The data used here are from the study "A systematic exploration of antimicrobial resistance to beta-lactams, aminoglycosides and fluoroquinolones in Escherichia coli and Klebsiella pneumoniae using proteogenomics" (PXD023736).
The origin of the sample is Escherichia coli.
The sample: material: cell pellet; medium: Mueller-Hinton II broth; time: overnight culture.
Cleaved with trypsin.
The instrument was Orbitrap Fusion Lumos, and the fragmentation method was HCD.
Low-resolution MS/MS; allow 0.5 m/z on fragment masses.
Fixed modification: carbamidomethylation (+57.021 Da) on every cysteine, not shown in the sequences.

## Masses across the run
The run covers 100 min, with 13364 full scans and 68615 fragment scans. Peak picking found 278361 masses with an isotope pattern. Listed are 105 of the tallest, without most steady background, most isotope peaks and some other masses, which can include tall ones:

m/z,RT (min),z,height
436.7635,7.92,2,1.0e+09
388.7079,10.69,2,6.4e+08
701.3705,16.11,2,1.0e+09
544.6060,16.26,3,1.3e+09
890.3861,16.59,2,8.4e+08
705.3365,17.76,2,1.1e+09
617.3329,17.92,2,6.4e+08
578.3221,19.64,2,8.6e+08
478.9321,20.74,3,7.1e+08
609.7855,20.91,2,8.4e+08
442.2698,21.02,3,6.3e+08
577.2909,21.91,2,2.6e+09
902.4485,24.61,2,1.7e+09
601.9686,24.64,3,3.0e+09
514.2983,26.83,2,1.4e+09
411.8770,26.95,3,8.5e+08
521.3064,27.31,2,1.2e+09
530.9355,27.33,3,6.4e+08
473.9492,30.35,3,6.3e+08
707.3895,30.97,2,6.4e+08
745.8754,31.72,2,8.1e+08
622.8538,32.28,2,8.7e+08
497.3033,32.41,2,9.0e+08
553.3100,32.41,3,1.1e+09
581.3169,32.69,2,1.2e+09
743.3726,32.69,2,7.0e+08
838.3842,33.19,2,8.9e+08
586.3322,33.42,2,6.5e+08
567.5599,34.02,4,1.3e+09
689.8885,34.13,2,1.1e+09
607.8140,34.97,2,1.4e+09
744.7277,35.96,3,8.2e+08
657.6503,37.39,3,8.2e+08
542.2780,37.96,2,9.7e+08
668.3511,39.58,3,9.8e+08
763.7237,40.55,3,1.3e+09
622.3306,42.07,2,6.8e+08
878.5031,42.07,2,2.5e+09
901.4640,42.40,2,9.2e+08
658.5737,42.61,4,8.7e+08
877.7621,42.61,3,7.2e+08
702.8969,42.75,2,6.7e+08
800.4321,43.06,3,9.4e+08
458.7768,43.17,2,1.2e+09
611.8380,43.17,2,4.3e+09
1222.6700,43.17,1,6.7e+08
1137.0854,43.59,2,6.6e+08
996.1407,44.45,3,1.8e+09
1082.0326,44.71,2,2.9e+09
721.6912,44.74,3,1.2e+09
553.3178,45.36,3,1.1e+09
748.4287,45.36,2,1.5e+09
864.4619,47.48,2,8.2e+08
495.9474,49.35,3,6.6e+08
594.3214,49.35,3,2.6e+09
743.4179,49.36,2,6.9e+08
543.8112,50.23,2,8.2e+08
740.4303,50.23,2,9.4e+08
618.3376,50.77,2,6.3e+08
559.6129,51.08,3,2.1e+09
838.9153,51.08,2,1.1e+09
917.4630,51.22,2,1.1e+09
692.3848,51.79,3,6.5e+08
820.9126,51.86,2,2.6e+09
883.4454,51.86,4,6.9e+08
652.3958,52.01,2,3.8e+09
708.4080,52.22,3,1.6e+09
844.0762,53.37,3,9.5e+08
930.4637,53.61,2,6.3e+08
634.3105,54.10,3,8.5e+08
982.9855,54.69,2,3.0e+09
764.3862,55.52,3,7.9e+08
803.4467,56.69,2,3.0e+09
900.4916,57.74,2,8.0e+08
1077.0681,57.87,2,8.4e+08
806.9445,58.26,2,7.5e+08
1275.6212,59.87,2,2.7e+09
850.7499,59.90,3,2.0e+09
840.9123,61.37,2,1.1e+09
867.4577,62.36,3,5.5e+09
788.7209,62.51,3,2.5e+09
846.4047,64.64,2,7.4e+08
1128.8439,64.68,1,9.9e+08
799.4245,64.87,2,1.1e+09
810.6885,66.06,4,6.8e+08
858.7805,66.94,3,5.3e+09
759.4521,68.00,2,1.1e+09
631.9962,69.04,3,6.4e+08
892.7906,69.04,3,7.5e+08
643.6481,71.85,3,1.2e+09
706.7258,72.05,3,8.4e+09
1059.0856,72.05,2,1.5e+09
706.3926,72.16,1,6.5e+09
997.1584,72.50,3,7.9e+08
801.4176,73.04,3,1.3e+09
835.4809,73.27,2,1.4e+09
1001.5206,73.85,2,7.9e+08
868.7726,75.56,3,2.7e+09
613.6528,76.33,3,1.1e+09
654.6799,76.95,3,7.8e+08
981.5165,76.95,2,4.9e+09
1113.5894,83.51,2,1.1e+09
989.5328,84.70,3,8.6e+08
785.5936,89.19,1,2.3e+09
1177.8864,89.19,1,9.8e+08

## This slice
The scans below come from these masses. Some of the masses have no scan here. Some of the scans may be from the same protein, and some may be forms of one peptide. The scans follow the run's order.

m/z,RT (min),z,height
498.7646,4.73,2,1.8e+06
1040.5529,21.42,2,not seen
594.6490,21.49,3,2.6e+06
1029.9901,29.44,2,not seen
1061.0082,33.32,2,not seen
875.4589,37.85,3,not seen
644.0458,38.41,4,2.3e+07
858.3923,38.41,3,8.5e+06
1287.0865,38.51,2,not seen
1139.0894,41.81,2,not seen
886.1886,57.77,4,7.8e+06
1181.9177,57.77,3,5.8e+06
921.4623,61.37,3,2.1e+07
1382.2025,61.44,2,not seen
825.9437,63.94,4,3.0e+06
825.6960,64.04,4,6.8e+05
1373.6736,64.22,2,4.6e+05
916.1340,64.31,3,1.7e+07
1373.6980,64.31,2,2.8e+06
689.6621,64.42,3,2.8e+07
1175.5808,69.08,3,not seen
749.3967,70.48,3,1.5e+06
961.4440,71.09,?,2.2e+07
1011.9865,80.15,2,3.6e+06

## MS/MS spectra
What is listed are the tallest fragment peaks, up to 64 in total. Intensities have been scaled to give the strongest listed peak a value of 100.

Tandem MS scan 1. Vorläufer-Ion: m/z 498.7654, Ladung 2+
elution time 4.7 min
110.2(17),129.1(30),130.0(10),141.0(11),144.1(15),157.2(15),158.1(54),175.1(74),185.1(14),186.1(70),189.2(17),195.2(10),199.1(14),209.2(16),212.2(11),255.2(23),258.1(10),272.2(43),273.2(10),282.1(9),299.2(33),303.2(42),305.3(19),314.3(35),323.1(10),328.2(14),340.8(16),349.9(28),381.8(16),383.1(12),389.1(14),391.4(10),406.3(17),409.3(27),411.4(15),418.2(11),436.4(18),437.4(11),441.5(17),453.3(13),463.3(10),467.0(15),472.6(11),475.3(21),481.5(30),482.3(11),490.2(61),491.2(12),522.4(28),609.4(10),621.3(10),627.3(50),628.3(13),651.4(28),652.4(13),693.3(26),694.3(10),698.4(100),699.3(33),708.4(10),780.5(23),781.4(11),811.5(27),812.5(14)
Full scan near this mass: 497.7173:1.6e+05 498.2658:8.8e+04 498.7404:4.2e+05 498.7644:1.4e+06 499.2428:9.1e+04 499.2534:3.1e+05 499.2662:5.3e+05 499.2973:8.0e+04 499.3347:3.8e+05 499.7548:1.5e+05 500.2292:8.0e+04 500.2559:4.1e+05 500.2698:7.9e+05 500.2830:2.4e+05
Rank 1: NAIAHTVDR
Match confidence: firm, 99%
Peak assignments: 110.2 = imm(H), 158.1 = a2, 175.1 = y1, 186.1 = b2, 272.2 = y2-H2O, 282.1 = b3-NH3, 299.2 = b3, 314.3 = y5++, 349.9 = y6++, 389.1 = y3, 406.3 = y7++, 609.4 = y5-H2O, 627.3 = y5, 628.3 = y5 isotope, 698.4 = y6, 699.3 = y6 isotope, 811.5 = y7, 812.5 = y7 isotope

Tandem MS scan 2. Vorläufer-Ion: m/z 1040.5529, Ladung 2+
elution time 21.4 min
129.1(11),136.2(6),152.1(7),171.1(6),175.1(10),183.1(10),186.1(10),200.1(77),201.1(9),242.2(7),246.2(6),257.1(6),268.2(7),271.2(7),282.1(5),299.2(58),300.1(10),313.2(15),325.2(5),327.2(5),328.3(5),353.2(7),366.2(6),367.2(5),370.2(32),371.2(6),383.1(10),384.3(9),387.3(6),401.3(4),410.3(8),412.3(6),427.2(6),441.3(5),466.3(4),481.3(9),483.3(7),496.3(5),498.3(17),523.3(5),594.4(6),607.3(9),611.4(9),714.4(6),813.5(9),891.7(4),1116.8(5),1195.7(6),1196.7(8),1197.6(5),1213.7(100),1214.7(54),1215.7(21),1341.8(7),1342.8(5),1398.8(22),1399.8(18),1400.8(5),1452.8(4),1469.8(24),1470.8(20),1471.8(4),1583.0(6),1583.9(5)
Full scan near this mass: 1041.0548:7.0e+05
Rank 1: AQVAQIAGKPSSEVSMIHAR
Match confidence: firm, 99%
Peak assignments: 175.1 = y1, 183.1 = b2-NH3, 200.1 = b2, 246.2 = y2, 271.2 = a3, 282.1 = b3-NH3, 299.2 = b3, 353.2 = b4-NH3, 366.2 = y3-NH3, 370.2 = b4, 371.2 = b4 isotope, 383.1 = y3, 481.3 = b5-NH3, 496.3 = y4, 498.3 = b5, 594.4 = b6-NH3, 607.3 = y11++, 611.4 = b6, 714.4 = y6, 813.5 = y7, 891.7 = y17++, 1195.7 = y11-H2O, 1196.7 = y11-NH3, 1197.6 = y11-NH3 isotope, 1213.7 = y11, 1214.7 = y11 isotope, 1341.8 = y12, 1342.8 = y12 isotope, 1398.8 = y13, 1399.8 = y13 isotope, 1452.8 = y14-NH3, 1469.8 = y14, 1470.8 = y14 isotope

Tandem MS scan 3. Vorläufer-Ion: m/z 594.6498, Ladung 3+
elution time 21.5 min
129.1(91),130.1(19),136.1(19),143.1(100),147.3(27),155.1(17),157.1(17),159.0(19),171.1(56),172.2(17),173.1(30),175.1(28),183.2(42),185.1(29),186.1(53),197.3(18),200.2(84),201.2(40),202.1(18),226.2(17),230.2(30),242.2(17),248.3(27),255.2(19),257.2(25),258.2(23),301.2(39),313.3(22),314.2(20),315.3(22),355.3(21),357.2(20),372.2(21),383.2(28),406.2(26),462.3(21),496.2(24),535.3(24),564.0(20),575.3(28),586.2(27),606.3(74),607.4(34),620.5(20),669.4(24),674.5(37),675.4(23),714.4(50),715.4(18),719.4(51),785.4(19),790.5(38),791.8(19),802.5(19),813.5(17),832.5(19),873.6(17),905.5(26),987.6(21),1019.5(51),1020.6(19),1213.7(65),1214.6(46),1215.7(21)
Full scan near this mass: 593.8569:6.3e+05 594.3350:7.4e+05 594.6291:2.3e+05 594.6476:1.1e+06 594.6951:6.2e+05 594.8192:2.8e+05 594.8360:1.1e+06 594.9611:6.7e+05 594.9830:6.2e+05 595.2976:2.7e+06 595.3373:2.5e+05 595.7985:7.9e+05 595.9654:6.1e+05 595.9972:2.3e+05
Relative to scan 2, the neutral mass is about 298.16 Da lighter. The peaks in common include that scan's b2, y1, y3, y4, y6, y7 and y11. Shifted by that mass: scan 2's b6 to 313.3 (b3 here).
Rank 1: AQIAGKPSSEVSMIHAR
Match confidence: firm, 99%
Peak assignments: 157.1 = y1-H2O or b3++, 175.1 = y1, 200.2 = b2, 313.3 = b3, 383.2 = y3, 496.2 = y4, 535.3 = b11++, 714.4 = y6, 715.4 = y6 isotope, 813.5 = y7, 1213.7 = y11, 1214.6 = y11 isotope

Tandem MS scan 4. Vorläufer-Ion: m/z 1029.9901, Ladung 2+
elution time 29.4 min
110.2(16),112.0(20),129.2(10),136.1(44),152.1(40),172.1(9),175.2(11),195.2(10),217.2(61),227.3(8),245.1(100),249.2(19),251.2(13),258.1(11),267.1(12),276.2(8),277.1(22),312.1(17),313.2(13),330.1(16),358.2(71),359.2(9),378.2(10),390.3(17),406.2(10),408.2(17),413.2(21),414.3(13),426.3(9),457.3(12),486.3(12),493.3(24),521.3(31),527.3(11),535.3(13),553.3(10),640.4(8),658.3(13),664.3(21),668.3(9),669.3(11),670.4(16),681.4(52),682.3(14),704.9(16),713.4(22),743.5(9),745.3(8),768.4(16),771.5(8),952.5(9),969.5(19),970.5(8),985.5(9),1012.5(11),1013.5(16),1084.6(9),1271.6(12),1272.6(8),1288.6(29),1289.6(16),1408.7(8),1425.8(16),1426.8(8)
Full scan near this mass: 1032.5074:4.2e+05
Rank 1: MIIYLHGFDSNSPGNHEK
Match confidence: firm, 99%
Peak assignments: 110.2 = imm(H), 129.2 = y1-H2O, 136.1 = imm(Y), 217.2 = a2, 245.1 = b2, 258.1 = y2-H2O, 276.2 = y2, 330.1 = a3, 358.2 = b3, 359.2 = b3 isotope, 413.2 = y3, 493.3 = a4, 521.3 = b4, 527.3 = y4, 664.3 = y6-NH3, 681.4 = y6, 682.3 = y6 isotope, 713.4 = y13++, 743.5 = a6, 768.4 = y7, 771.5 = b6, 952.5 = y9-NH3, 969.5 = y9, 970.5 = y9 isotope, 1084.6 = y10, 1288.6 = y12, 1289.6 = y12 isotope, 1408.7 = y13-NH3, 1425.8 = y13, 1426.8 = y13 isotope

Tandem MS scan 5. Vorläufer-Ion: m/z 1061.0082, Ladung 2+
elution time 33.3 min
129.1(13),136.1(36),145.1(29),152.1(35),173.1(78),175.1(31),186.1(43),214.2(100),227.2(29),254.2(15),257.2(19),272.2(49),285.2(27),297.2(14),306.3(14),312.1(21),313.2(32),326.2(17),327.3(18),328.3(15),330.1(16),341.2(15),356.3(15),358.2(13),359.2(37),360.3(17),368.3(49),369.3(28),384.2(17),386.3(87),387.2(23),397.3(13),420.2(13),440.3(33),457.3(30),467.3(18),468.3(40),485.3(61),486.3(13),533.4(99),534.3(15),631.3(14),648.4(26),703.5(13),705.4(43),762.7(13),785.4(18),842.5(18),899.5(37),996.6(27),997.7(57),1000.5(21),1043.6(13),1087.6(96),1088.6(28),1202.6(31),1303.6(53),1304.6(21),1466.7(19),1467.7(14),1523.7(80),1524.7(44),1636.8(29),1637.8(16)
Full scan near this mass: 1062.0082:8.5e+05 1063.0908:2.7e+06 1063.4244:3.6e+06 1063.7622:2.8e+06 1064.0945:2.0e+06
Rank 1: TAVNVIGYTDSTGGHDLNMR
Match confidence: firm, 99%
Peak assignments: 136.1 = imm(Y), 145.1 = a2, 173.1 = b2, 175.1 = y1, 254.2 = b3-H2O, 272.2 = b3, 306.3 = y2, 358.2 = a4, 368.3 = b4-H2O, 386.3 = b4, 387.2 = b4 isotope, 420.2 = y3, 457.3 = a5, 467.3 = b5-H2O, 468.3 = b5-NH3, 485.3 = b5, 486.3 = b5 isotope, 533.4 = y4, 534.3 = y4 isotope, 631.3 = y5-NH3, 648.4 = y5, 762.7 = y14++, 785.4 = y6, 842.5 = y7, 899.5 = y8, 1000.5 = y9, 1087.6 = y10, 1088.6 = y10 isotope, 1202.6 = y11, 1303.6 = y12, 1304.6 = y12 isotope, 1466.7 = y13, 1467.7 = y13 isotope, 1523.7 = y14, 1524.7 = y14 isotope, 1636.8 = y15, 1637.8 = y15 isotope

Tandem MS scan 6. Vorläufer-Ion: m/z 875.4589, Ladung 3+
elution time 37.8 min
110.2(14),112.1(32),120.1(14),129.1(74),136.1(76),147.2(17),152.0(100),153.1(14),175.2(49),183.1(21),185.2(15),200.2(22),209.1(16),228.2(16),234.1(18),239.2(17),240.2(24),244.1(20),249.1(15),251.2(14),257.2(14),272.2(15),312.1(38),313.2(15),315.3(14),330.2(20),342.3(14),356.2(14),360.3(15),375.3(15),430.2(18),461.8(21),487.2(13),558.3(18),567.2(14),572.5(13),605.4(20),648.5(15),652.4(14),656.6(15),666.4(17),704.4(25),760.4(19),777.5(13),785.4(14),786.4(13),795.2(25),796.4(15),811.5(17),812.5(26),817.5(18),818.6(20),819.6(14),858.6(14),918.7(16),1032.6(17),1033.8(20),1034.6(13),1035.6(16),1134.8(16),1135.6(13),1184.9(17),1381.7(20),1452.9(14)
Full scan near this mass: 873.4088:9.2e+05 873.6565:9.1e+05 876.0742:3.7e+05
Rank 1: KQVSDGVAHIHASFNNTIVTITDR isolated at M+1
Match confidence: fair, 70%
Other contenders: KQVSDGVAHIHASFN[Deamidated]NTIVTITDR (speculative, 10%); KQVSDGVAHIHASFNN[Deamidated]TIVTITDR (speculative, 5%)
Peak assignments for the first candidate: 110.2 = imm(H), 120.1 = imm(F), 129.1 = b2++, 175.2 = y1, 239.2 = b2-H2O, 240.2 = b2-NH3, 257.2 = b2, 272.2 = y2-H2O, 356.2 = b3, 461.8 = b9++, 558.3 = b5, 605.4 = y5, 704.4 = y6, 785.4 = b8, 795.2 = y14++, 817.5 = y7, 918.7 = y8, 1032.6 = y9, 1033.8 = y19++, 1035.6 = b10, 1134.8 = y21++

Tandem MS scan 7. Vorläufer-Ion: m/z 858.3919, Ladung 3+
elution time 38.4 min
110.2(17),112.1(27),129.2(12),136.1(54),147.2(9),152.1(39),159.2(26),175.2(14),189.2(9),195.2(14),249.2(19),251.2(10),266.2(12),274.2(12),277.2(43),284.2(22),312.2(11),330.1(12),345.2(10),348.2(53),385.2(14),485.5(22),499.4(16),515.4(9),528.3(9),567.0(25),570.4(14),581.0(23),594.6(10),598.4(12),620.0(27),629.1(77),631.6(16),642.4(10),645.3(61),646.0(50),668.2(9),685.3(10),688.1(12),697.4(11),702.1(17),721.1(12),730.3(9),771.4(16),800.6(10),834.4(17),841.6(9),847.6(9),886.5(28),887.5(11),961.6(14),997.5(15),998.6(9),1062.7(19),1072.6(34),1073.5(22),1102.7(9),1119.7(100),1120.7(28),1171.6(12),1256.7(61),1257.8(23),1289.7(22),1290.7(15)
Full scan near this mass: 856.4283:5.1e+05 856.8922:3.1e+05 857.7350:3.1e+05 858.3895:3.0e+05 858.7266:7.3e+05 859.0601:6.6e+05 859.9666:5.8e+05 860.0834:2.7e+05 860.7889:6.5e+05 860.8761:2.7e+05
Rank 1: TSEELHHYYEIVWDEEQTHK
Match confidence: firm, 99%
Peak assignments: 110.2 = imm(H), 129.2 = y1-H2O, 136.1 = imm(Y), 147.2 = y1, 159.2 = imm(W), 189.2 = b2, 266.2 = y2-H2O, 284.2 = y2, 385.2 = y3, 499.4 = b8++, 581.0 = b9++ or y13+++, 642.4 = y5, 645.3 = b10++, 697.4 = b6, 702.1 = b11++, 771.4 = y6, 834.4 = b7, 886.5 = y7, 887.5 = y7 isotope, 997.5 = b8, 998.6 = b8 isotope, 1072.6 = y8, 1073.5 = y8 isotope, 1119.7 = y17-H2O++, 1171.6 = y9, 1289.7 = b10, 1290.7 = b10 isotope

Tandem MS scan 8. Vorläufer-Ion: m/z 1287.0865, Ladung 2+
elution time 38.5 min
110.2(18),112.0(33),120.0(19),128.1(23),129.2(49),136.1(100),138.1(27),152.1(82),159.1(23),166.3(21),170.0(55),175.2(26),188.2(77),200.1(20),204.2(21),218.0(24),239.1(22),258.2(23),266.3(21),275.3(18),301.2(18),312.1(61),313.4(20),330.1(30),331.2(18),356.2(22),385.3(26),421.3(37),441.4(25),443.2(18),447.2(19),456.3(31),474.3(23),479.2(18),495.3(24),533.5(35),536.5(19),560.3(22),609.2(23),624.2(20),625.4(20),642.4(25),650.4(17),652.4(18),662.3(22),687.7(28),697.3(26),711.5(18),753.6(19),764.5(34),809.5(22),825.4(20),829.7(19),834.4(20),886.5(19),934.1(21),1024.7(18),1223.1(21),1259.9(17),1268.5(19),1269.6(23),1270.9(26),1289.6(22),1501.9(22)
Same neutral mass as scan 7, at another charge and at about the same time. The peaks in common include scan 7's b6, b7, b10, y3, y5 and y7.
Rank 1: TSEELHHYYEIVWDEEQTHK
Match confidence: good, 90%
Peak assignments: 110.2 = imm(H), 129.2 = y1-H2O, 136.1 = imm(Y), 159.1 = imm(W), 266.3 = y2-H2O, 385.3 = y3, 447.2 = b4, 495.3 = y4-H2O, 560.3 = b5, 625.4 = y5-NH3, 642.4 = y5, 697.3 = b6, 834.4 = b7, 886.5 = y7, 1289.6 = b10, 1501.9 = b12

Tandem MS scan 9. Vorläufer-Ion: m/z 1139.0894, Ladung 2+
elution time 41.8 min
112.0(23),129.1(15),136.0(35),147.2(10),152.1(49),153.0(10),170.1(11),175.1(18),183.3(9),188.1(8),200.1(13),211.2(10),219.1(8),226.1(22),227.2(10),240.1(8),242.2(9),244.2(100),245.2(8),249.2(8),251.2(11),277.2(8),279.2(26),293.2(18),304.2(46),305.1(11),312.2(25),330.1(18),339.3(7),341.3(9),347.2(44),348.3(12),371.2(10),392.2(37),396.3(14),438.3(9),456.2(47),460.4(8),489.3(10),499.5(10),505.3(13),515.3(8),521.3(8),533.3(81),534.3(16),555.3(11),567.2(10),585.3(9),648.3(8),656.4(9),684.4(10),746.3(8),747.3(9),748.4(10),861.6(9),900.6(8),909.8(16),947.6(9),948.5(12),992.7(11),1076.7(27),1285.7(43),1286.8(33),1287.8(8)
Rank 1: FAQLPLANHPQITVVDGGDER
Match confidence: firm, 99%
Peak assignments: 175.1 = y1, 219.1 = b2, 304.2 = y2, 330.1 = b3-NH3, 347.2 = b3, 460.4 = b4, 515.3 = y5-H2O, 533.3 = y5, 534.3 = y5 isotope, 648.3 = y6, 747.3 = y7, 900.6 = y17-H2O++, 909.8 = y17++, 947.6 = y9, 992.7 = b9, 1285.7 = y12, 1286.8 = y12 isotope

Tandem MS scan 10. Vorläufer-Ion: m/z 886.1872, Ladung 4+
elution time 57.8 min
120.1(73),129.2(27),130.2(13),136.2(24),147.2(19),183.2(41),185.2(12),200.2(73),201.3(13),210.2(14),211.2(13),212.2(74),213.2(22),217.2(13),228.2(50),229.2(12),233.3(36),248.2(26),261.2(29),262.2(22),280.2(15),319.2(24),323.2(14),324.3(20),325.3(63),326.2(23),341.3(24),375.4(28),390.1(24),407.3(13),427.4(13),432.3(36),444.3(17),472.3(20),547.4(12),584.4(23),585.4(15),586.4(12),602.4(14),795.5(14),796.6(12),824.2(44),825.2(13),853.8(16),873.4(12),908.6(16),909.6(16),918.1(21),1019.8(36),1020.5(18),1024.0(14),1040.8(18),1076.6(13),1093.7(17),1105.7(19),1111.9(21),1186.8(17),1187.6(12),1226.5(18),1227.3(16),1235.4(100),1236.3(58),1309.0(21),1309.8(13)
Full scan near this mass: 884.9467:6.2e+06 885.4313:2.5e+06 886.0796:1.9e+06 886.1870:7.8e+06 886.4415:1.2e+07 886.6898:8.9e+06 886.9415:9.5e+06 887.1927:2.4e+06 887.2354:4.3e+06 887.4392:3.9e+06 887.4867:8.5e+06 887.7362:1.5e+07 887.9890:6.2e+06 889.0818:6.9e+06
Rank 1: QVIFNPNLFPYENMEGKIDRPEEYADIATK
Match confidence: firm, 99%
Peak assignments: 120.1 = imm(F), 129.2 = y1-H2O, 136.2 = imm(Y), 147.2 = y1, 200.2 = a2, 210.2 = b2-H2O, 228.2 = b2, 248.2 = y2, 319.2 = y3, 323.2 = b3-H2O, 324.3 = b3-NH3, 341.3 = b3, 432.3 = y4, 547.4 = y5, 584.4 = b5-H2O, 602.4 = b5, 795.5 = b7-H2O, 824.2 = y21+++, 853.8 = y15++, 908.6 = b8-H2O, 918.1 = y16++, 1040.8 = y18++, 1186.8 = y20++, 1235.4 = y21++, 1309.0 = y22++

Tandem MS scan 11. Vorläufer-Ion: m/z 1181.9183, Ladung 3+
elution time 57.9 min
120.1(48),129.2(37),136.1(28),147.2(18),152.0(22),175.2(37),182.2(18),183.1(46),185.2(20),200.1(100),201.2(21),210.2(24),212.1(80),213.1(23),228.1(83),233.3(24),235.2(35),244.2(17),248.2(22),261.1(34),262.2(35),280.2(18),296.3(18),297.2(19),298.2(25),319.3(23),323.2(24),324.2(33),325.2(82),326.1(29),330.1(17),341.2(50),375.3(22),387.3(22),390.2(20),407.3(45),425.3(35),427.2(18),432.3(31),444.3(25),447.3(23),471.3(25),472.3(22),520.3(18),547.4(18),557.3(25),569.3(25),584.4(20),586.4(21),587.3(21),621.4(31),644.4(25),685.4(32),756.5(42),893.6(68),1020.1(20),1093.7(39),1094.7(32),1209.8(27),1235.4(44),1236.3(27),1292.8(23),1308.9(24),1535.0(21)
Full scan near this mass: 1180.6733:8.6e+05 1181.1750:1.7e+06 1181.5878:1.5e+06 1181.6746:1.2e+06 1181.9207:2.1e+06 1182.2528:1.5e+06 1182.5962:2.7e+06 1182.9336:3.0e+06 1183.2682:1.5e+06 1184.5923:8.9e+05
Rank 1: QVIFNPNLFPYENMEGKIDRPEEYADIATK isolated at M+2
Match confidence: fair, 75%
Other contenders: QVIFNPNLFPYEN[Deamidated]MEGKIDRPEEYADIATK isolated at M+1 (speculative, 5%); QVIFNPN[Deamidated]LFPYENMEGKIDRPEEYADIATK isolated at M+1 (speculative, 5%)
The 1 Da shift has two readings: isotope or deamidation.
Peak assignments for the first candidate: 120.1 = imm(F), 129.2 = y1-H2O, 136.1 = imm(Y), 147.2 = y1, 200.1 = a2, 210.2 = b2-H2O, 228.1 = b2, 248.2 = y2, 319.3 = y3, 323.2 = b3-H2O, 324.2 = b3-NH3, 341.2 = b3, 407.3 = b7++, 432.3 = y4, 471.3 = b4-NH3, 520.3 = y9++, 547.4 = y5, 569.3 = y10++ or y15+++, 584.4 = b5-H2O, 1235.4 = y21++, 1292.8 = y11, 1308.9 = y22++

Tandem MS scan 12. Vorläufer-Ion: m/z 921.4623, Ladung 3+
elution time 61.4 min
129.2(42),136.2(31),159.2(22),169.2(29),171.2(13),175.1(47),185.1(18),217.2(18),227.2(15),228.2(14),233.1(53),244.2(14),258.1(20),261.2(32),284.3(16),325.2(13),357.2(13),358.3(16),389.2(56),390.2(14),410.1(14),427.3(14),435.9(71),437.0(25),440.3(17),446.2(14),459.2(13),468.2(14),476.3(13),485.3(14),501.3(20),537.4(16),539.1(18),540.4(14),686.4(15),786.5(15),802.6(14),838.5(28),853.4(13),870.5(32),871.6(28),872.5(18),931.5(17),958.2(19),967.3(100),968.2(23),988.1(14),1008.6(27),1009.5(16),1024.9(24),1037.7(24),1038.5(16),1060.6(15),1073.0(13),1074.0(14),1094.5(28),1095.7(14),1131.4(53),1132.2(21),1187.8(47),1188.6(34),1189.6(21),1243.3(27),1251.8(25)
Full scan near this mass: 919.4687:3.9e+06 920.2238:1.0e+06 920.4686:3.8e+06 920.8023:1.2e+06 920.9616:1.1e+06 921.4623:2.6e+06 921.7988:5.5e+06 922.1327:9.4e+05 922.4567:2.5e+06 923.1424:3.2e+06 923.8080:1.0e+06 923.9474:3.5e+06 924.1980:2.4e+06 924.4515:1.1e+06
Rank 1: M[Oxidation]LQLNVDERPLICGVGLGGYWAER
Match confidence: good, 90%
Peak assignments: 136.2 = imm(Y), 159.2 = imm(W), 175.1 = y1, 233.1 = a2, 261.2 = b2, 357.2 = y3-H2O, 358.3 = y3-NH3 or b6++, 389.2 = b3, 390.2 = b3 isotope, 476.3 = y8++, 485.3 = b4-NH3, 838.5 = y7, 931.5 = a8, 967.3 = y17++, 1008.6 = y9, 1009.5 = y9 isotope, 1074.0 = y19++, 1131.4 = y20++, 1187.8 = y21++, 1251.8 = y22++

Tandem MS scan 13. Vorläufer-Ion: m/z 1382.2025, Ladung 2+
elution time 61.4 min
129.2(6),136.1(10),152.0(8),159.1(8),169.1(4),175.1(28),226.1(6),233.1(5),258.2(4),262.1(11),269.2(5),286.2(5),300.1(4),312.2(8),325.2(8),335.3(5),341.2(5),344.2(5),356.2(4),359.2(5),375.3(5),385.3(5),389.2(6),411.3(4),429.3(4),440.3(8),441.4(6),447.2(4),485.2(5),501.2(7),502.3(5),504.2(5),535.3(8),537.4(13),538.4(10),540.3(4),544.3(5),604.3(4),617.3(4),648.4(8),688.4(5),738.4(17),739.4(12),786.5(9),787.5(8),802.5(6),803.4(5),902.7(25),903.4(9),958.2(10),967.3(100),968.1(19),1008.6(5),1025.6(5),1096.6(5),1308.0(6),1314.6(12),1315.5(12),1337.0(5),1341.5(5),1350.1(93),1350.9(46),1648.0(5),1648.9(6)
Rank 1: M[Oxidation]LQLNVDERPLICGVGLGGYWAER isolated at M+1
Match confidence: fair, 80%
Other contenders: M[Oxidation]LQLN[Deamidated]VDERPLICGVGLGGYWAER (speculative, 5%)
The 1 Da shift has two readings: isotope or deamidation.
Peak assignments for the first candidate: 136.1 = imm(Y), 159.1 = imm(W), 175.1 = y1, 233.1 = a2, 286.2 = y2-H2O, 375.3 = y3, 389.2 = b3, 485.2 = b4-NH3, 544.3 = y4-NH3, 802.5 = a7, 902.7 = y16++, 958.2 = y17-H2O++, 967.3 = y17++, 1008.6 = y9, 1648.0 = y15, 1648.9 = y15 isotope

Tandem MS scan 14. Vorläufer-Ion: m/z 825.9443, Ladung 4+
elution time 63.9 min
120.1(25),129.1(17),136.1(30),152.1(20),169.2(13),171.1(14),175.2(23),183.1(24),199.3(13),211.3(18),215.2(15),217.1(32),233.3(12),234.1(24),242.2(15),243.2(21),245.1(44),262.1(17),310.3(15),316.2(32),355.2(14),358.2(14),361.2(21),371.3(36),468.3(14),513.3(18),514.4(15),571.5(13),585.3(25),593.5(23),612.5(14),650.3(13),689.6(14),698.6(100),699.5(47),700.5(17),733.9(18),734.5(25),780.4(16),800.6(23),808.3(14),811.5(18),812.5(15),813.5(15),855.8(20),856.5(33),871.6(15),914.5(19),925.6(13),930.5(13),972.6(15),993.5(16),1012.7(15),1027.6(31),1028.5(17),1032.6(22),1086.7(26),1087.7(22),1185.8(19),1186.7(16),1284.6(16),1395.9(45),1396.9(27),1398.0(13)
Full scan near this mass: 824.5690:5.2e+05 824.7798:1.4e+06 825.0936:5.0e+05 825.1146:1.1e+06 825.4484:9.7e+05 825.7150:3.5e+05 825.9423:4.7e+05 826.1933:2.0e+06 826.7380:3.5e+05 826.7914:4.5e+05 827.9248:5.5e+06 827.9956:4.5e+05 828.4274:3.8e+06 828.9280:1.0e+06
Rank 1: NFVLSHTDLMGSVSTPFAPIVNTATSLKPVR isolated at M+1
Match confidence: good, 85%
Other contenders: none of these (speculative, 15%)
Peak assignments: 120.1 = imm(F), 175.2 = y1, 234.1 = a2, 245.1 = b2-NH3, 262.1 = b2, 361.2 = b3, 371.3 = y3, 593.5 = y11++, 612.5 = y5, 698.6 = y13++ or b6, 699.5 = y6, 700.5 = y6 isotope, 800.6 = y7, 871.6 = y8, 914.5 = b8, 972.6 = y9, 1027.6 = b9, 1028.5 = b9 isotope, 1086.7 = y10, 1087.7 = y10 isotope, 1185.8 = y11, 1186.7 = y11 isotope, 1284.6 = b12-H2O, 1395.9 = y13, 1396.9 = y13 isotope

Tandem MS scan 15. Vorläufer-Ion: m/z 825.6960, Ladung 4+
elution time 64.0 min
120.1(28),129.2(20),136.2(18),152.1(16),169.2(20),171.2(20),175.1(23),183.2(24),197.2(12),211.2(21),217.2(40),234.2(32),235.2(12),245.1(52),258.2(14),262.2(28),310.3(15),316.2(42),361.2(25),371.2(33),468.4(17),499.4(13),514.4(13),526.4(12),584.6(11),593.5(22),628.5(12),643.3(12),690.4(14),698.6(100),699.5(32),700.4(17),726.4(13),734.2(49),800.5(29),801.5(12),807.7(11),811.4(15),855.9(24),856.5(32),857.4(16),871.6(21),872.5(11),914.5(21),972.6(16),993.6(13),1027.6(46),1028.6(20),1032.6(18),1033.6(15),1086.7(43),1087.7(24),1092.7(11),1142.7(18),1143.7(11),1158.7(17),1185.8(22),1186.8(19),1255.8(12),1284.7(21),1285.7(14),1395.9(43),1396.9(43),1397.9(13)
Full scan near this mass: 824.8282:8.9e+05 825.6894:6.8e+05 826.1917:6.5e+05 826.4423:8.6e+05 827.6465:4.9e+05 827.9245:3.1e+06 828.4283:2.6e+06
Rank 1: NFVLSHTDLMGSVSTPFAPIVNTATSLKPVR
Match confidence: firm, 99%
Peak assignments: 120.1 = imm(F), 175.1 = y1, 234.2 = a2, 245.1 = b2-NH3, 262.2 = b2, 361.2 = b3, 371.2 = y3, 499.4 = y4, 514.4 = b9++, 593.5 = y11++, 698.6 = y13++, 699.5 = y6, 700.4 = y6 isotope, 734.2 = y14++, 800.5 = y7, 801.5 = y7 isotope, 807.7 = y15++, 871.6 = y8, 872.5 = y8 isotope, 914.5 = b8, 972.6 = y9, 1027.6 = b9, 1028.6 = b9 isotope, 1086.7 = y10, 1087.7 = y10 isotope, 1158.7 = b10, 1185.8 = y11, 1186.8 = y11 isotope, 1284.7 = b12-H2O, 1395.9 = y13, 1396.9 = y13 isotope

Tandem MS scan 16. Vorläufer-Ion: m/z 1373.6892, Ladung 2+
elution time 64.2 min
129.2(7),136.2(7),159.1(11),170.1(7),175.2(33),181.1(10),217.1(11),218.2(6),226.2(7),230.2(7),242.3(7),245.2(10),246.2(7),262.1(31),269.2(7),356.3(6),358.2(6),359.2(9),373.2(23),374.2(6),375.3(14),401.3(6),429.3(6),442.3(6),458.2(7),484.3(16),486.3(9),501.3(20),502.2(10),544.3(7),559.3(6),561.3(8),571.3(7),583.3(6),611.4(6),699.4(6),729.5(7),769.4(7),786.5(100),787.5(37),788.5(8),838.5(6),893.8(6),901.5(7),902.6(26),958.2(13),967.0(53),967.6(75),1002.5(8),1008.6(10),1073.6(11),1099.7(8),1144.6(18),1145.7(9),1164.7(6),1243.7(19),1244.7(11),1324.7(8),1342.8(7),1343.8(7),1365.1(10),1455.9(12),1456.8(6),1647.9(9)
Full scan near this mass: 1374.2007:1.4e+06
Relative to scan 12, this peptide measures about 16.00 Da lighter. Shared peaks include that scan's y1, y7, y9 and y17++. Moved by the same mass: that scan's b2 to 245.2, b3 to 373.2.
Rank 1: MLQLNVDERPLICGVGLGGYWAER
Match confidence: firm, 99%
Peak assignments: 136.2 = imm(Y), 159.1 = imm(W), 175.2 = y1, 217.1 = a2, 245.2 = b2, 356.3 = b3-NH3, 358.2 = y3-NH3, 373.2 = b3, 374.2 = b3 isotope, 375.3 = y3, 486.3 = b4, 544.3 = y4-NH3, 561.3 = y4, 583.3 = b5-NH3, 699.4 = b6, 786.5 = a7, 838.5 = y7, 902.6 = y16++, 958.2 = y17-H2O++, 967.0 = y17++, 1008.6 = y9, 1099.7 = b9, 1164.7 = y11, 1324.7 = y12, 1647.9 = y15

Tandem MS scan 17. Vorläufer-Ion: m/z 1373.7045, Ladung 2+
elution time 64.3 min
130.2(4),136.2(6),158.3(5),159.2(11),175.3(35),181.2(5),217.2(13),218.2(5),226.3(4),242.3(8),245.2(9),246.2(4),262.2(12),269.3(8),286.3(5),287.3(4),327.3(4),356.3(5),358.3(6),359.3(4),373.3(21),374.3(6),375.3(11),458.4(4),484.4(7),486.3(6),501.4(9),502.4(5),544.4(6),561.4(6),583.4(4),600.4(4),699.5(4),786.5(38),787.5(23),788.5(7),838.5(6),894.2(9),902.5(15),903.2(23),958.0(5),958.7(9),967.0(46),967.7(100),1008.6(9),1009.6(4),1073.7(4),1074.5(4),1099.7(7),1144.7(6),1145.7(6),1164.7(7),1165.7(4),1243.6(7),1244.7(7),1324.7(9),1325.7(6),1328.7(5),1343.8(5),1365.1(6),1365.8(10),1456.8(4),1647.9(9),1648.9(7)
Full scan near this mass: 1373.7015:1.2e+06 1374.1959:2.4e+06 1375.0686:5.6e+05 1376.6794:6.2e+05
Same precursor as scan 16 and at about the same time. Shared peaks include scan 16's y4, y7, y9, y11, y12, y15, y16++ and y17++.
Rank 1: MLQLNVDERPLICGVGLGGYWAER
Match confidence: good, 90%
Peak assignments: 136.2 = imm(Y), 158.3 = y1-NH3, 159.2 = imm(W), 175.3 = y1, 217.2 = a2, 245.2 = b2, 286.3 = y2-H2O, 356.3 = b3-NH3, 358.3 = y3-NH3, 373.3 = b3, 374.3 = b3 isotope, 375.3 = y3, 458.4 = a4, 486.3 = b4, 544.4 = y4-NH3, 561.4 = y4, 583.4 = b5-NH3, 600.4 = b5, 699.5 = b6, 786.5 = a7, 838.5 = y7, 902.5 = y16++, 958.0 = y17-H2O++, 967.0 = y17++, 1008.6 = y9, 1009.6 = y9 isotope, 1099.7 = b9, 1164.7 = y11, 1165.7 = y11 isotope, 1324.7 = y12, 1325.7 = y12 isotope, 1647.9 = y15, 1648.9 = y15 isotope

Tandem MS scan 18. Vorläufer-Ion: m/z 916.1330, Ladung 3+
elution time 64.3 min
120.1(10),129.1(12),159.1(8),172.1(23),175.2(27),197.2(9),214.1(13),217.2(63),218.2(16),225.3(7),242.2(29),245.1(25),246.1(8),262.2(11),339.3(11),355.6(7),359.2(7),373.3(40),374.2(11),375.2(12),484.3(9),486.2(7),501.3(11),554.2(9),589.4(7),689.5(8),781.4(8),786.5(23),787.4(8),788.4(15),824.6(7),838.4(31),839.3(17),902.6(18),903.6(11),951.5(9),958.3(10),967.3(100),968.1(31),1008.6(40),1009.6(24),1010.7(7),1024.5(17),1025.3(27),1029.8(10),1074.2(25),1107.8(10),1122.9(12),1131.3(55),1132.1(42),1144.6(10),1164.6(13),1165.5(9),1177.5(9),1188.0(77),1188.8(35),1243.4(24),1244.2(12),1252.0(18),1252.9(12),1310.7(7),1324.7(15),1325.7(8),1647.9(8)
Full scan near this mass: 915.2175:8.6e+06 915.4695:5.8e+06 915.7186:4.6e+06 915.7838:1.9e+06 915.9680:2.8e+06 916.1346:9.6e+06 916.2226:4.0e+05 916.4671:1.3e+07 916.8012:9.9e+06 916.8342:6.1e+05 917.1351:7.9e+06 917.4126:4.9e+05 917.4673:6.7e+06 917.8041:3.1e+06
Same neutral mass as scan 16, at another charge and at about the same time. Recurring here: scan 16's y3, y7, y9, y11, y12, y15, y16++ and y17++.
Rank 1: MLQLNVDERPLICGVGLGGYWAER
Match confidence: firm, 99%
Peak assignments: 159.1 = imm(W), 175.2 = y1, 217.2 = a2, 245.1 = b2, 373.3 = b3, 374.2 = b3 isotope, 375.2 = y3, 486.2 = b4, 781.4 = y6, 824.6 = y15++, 838.4 = y7, 839.3 = y7 isotope, 902.6 = y16++, 951.5 = y8, 967.3 = y17++, 1008.6 = y9, 1009.6 = y9 isotope, 1024.5 = y18++, 1074.2 = y19++, 1107.8 = y10, 1131.3 = y20++, 1164.6 = y11, 1165.5 = y11 isotope, 1188.0 = y21++, 1252.0 = y22++, 1324.7 = y12, 1325.7 = y12 isotope, 1647.9 = y15

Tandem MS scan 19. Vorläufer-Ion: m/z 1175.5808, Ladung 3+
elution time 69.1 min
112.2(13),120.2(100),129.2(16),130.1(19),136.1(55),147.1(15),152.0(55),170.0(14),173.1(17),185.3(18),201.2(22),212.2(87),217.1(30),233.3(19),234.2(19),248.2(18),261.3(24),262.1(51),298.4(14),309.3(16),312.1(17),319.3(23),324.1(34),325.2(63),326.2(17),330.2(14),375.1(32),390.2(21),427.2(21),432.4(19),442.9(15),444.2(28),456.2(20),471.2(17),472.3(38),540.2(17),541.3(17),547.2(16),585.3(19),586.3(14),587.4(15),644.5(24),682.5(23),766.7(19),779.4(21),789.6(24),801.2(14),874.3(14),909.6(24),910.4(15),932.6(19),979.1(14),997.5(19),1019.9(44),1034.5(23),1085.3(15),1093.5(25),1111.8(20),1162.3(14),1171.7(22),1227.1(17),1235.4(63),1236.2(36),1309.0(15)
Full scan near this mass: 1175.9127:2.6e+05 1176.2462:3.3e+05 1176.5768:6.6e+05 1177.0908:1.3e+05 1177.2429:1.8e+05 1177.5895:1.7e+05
Relative to scan 10, the neutral mass is about 17.00 Da lighter. The peaks in common include that scan's y1, y2, y3, y4, y5, y21++ and y22++. Moved by the same mass: that scan's b3 to 324.1, b5 to 585.3.
Rank 1: [Gln->pyro-Glu]-QVIFNPNLFPYENMEGKIDRPEEYADIATK
Match confidence: good, 90%
Peak assignments: 112.2 = b1, 120.2 = imm(F), 129.2 = y1-H2O, 130.1 = y1-NH3, 136.1 = imm(Y), 147.1 = y1, 248.2 = y2, 319.3 = y3, 324.1 = b3, 432.4 = y4, 471.2 = b4, 547.2 = y5, 585.3 = b5, 682.5 = b6, 779.4 = b7-NH3, 909.6 = b8, 1093.5 = b28+++, 1235.4 = y21++, 1309.0 = y22++

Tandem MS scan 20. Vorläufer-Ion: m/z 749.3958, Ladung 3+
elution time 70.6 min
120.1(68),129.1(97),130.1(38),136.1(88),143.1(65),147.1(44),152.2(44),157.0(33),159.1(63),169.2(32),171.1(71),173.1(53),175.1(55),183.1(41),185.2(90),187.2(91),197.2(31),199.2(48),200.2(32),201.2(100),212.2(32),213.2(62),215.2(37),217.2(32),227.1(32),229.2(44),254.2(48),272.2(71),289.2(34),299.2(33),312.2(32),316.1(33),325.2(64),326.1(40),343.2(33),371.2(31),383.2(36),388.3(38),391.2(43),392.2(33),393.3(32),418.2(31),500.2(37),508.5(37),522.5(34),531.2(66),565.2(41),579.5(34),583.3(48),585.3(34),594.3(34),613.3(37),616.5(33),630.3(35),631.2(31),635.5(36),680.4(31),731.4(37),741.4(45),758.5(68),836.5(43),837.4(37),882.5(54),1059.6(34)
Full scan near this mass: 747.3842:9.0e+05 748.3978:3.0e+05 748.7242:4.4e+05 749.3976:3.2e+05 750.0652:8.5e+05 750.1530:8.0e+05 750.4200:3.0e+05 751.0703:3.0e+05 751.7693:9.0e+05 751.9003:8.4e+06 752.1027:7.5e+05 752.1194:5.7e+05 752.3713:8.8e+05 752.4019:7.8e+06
Rank 1: AVTAPTATEIMTTSIQVLENR
Match confidence: firm, 99%
Peak assignments: 143.1 = a2, 171.1 = b2, 175.1 = y1, 272.2 = b3, 289.2 = y2, 343.2 = b4, 418.2 = y3, 531.2 = y4, 594.3 = b12++ or b7-H2O, 630.3 = y5, 758.5 = y6, 1059.6 = y9

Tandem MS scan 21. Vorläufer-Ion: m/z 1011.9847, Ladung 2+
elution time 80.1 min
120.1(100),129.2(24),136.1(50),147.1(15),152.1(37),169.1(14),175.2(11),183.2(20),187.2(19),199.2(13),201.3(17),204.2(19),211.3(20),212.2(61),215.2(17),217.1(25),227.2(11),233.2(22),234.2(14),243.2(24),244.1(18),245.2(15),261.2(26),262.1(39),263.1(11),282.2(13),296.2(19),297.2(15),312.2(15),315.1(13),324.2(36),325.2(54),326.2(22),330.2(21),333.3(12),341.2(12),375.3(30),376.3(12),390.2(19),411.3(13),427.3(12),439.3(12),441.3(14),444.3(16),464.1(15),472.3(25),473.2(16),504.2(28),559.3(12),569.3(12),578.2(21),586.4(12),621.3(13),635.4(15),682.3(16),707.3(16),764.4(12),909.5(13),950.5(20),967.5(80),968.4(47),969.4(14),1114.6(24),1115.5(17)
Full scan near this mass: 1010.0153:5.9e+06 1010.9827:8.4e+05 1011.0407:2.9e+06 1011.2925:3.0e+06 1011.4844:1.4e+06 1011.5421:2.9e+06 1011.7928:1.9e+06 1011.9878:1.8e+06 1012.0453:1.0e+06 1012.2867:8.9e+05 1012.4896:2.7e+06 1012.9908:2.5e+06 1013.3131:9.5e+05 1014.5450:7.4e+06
Compared with scan 19, this peptide measures about 1501.77 Da lighter. Shared peaks include that scan's b3, b6, b8 and y1.
Rank 1: [Gln->pyro-Glu]-QVIFNPNLFPYENMEGK
Match confidence: firm, 99%
Peak assignments: 120.1 = imm(F), 129.2 = y1-H2O, 136.1 = imm(Y), 147.1 = y1, 183.2 = a2, 187.2 = y2-NH3, 204.2 = y2, 211.3 = b2, 296.2 = a3, 324.2 = b3, 333.3 = y3, 464.1 = y4, 578.2 = y5, 682.3 = b6, 707.3 = y6, 909.5 = b8, 950.5 = y8-NH3, 967.5 = y8, 968.4 = y8 isotope, 1114.6 = y9, 1115.5 = y9 isotope

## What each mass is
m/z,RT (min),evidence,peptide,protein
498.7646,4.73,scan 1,NAIAHTVDR,ispD
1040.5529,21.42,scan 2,AQVAQIAGKPSSEVSMIHAR,osmE
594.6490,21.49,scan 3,AQIAGKPSSEVSMIHAR,osmE
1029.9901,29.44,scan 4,MIIYLHGFDSNSPGNHEK,ycfP
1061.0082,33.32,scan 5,TAVNVIGYTDSTGGHDLNMR,yiaD
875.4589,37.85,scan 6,KQVSDGVAHIHASFNNTIVTITDR isolated at M+1 (modification uncertain),rpsK
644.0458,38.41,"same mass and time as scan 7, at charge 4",TSEELHHYYEIVWDEEQTHK,ycfP
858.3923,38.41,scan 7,TSEELHHYYEIVWDEEQTHK,ycfP
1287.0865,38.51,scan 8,TSEELHHYYEIVWDEEQTHK,ycfP
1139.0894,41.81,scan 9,FAQLPLANHPQITVVDGGDER,ispD
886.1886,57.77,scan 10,QVIFNPNLFPYENMEGKIDRPEEYADIATK,ycfP
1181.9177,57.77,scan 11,QVIFNPNLFPYENMEGKIDRPEEYADIATK isolated at M+2 (uncertain),ycfP
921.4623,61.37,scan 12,M[Oxidation]LQLNVDERPLICGVGLGGYWAER,ycfP
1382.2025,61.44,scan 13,M[Oxidation]LQLNVDERPLICGVGLGGYWAER isolated at M+1 (uncertain),ycfP
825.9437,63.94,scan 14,NFVLSHTDLMGSVSTPFAPIVNTATSLKPVR isolated at M+1,glpC
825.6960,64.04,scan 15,NFVLSHTDLMGSVSTPFAPIVNTATSLKPVR,glpC
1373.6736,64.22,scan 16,MLQLNVDERPLICGVGLGGYWAER,ycfP
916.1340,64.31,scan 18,MLQLNVDERPLICGVGLGGYWAER,ycfP
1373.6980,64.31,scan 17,MLQLNVDERPLICGVGLGGYWAER,ycfP
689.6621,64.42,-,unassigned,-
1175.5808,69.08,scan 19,[Gln->pyro-Glu]-QVIFNPNLFPYENMEGKIDRPEEYADIATK,ycfP
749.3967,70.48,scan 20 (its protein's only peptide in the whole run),AVTAPTATEIMTTSIQVLENR,rssA (rests on one peptide)
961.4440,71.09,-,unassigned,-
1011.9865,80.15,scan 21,[Gln->pyro-Glu]-QVIFNPNLFPYENMEGK,ycfP

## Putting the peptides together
- Scans 1 and 9: 2 peptides of 2-C-methyl-D-erythritol 4-phosphate cytidylyltransferase (ispD, Q46893). These scans cover residues 65-85 and 149-157 of its 236 residues.
- Scans 2 and 3: 2 peptides of Osmotically-inducible putative lipoprotein OsmE (osmE, P0ADB2). These scans cover residues 46-65 of its 112 residues.
- Scans 4, 7, 8, 10, 11, 12, 13, 16, 17, 18, 19 and 21: 5 peptides of UPF0227 protein YcfP (ycfP, P0A8E3). These scans cover residues 1-18, 53-76, 85-114 and 143-162 of its 180 residues.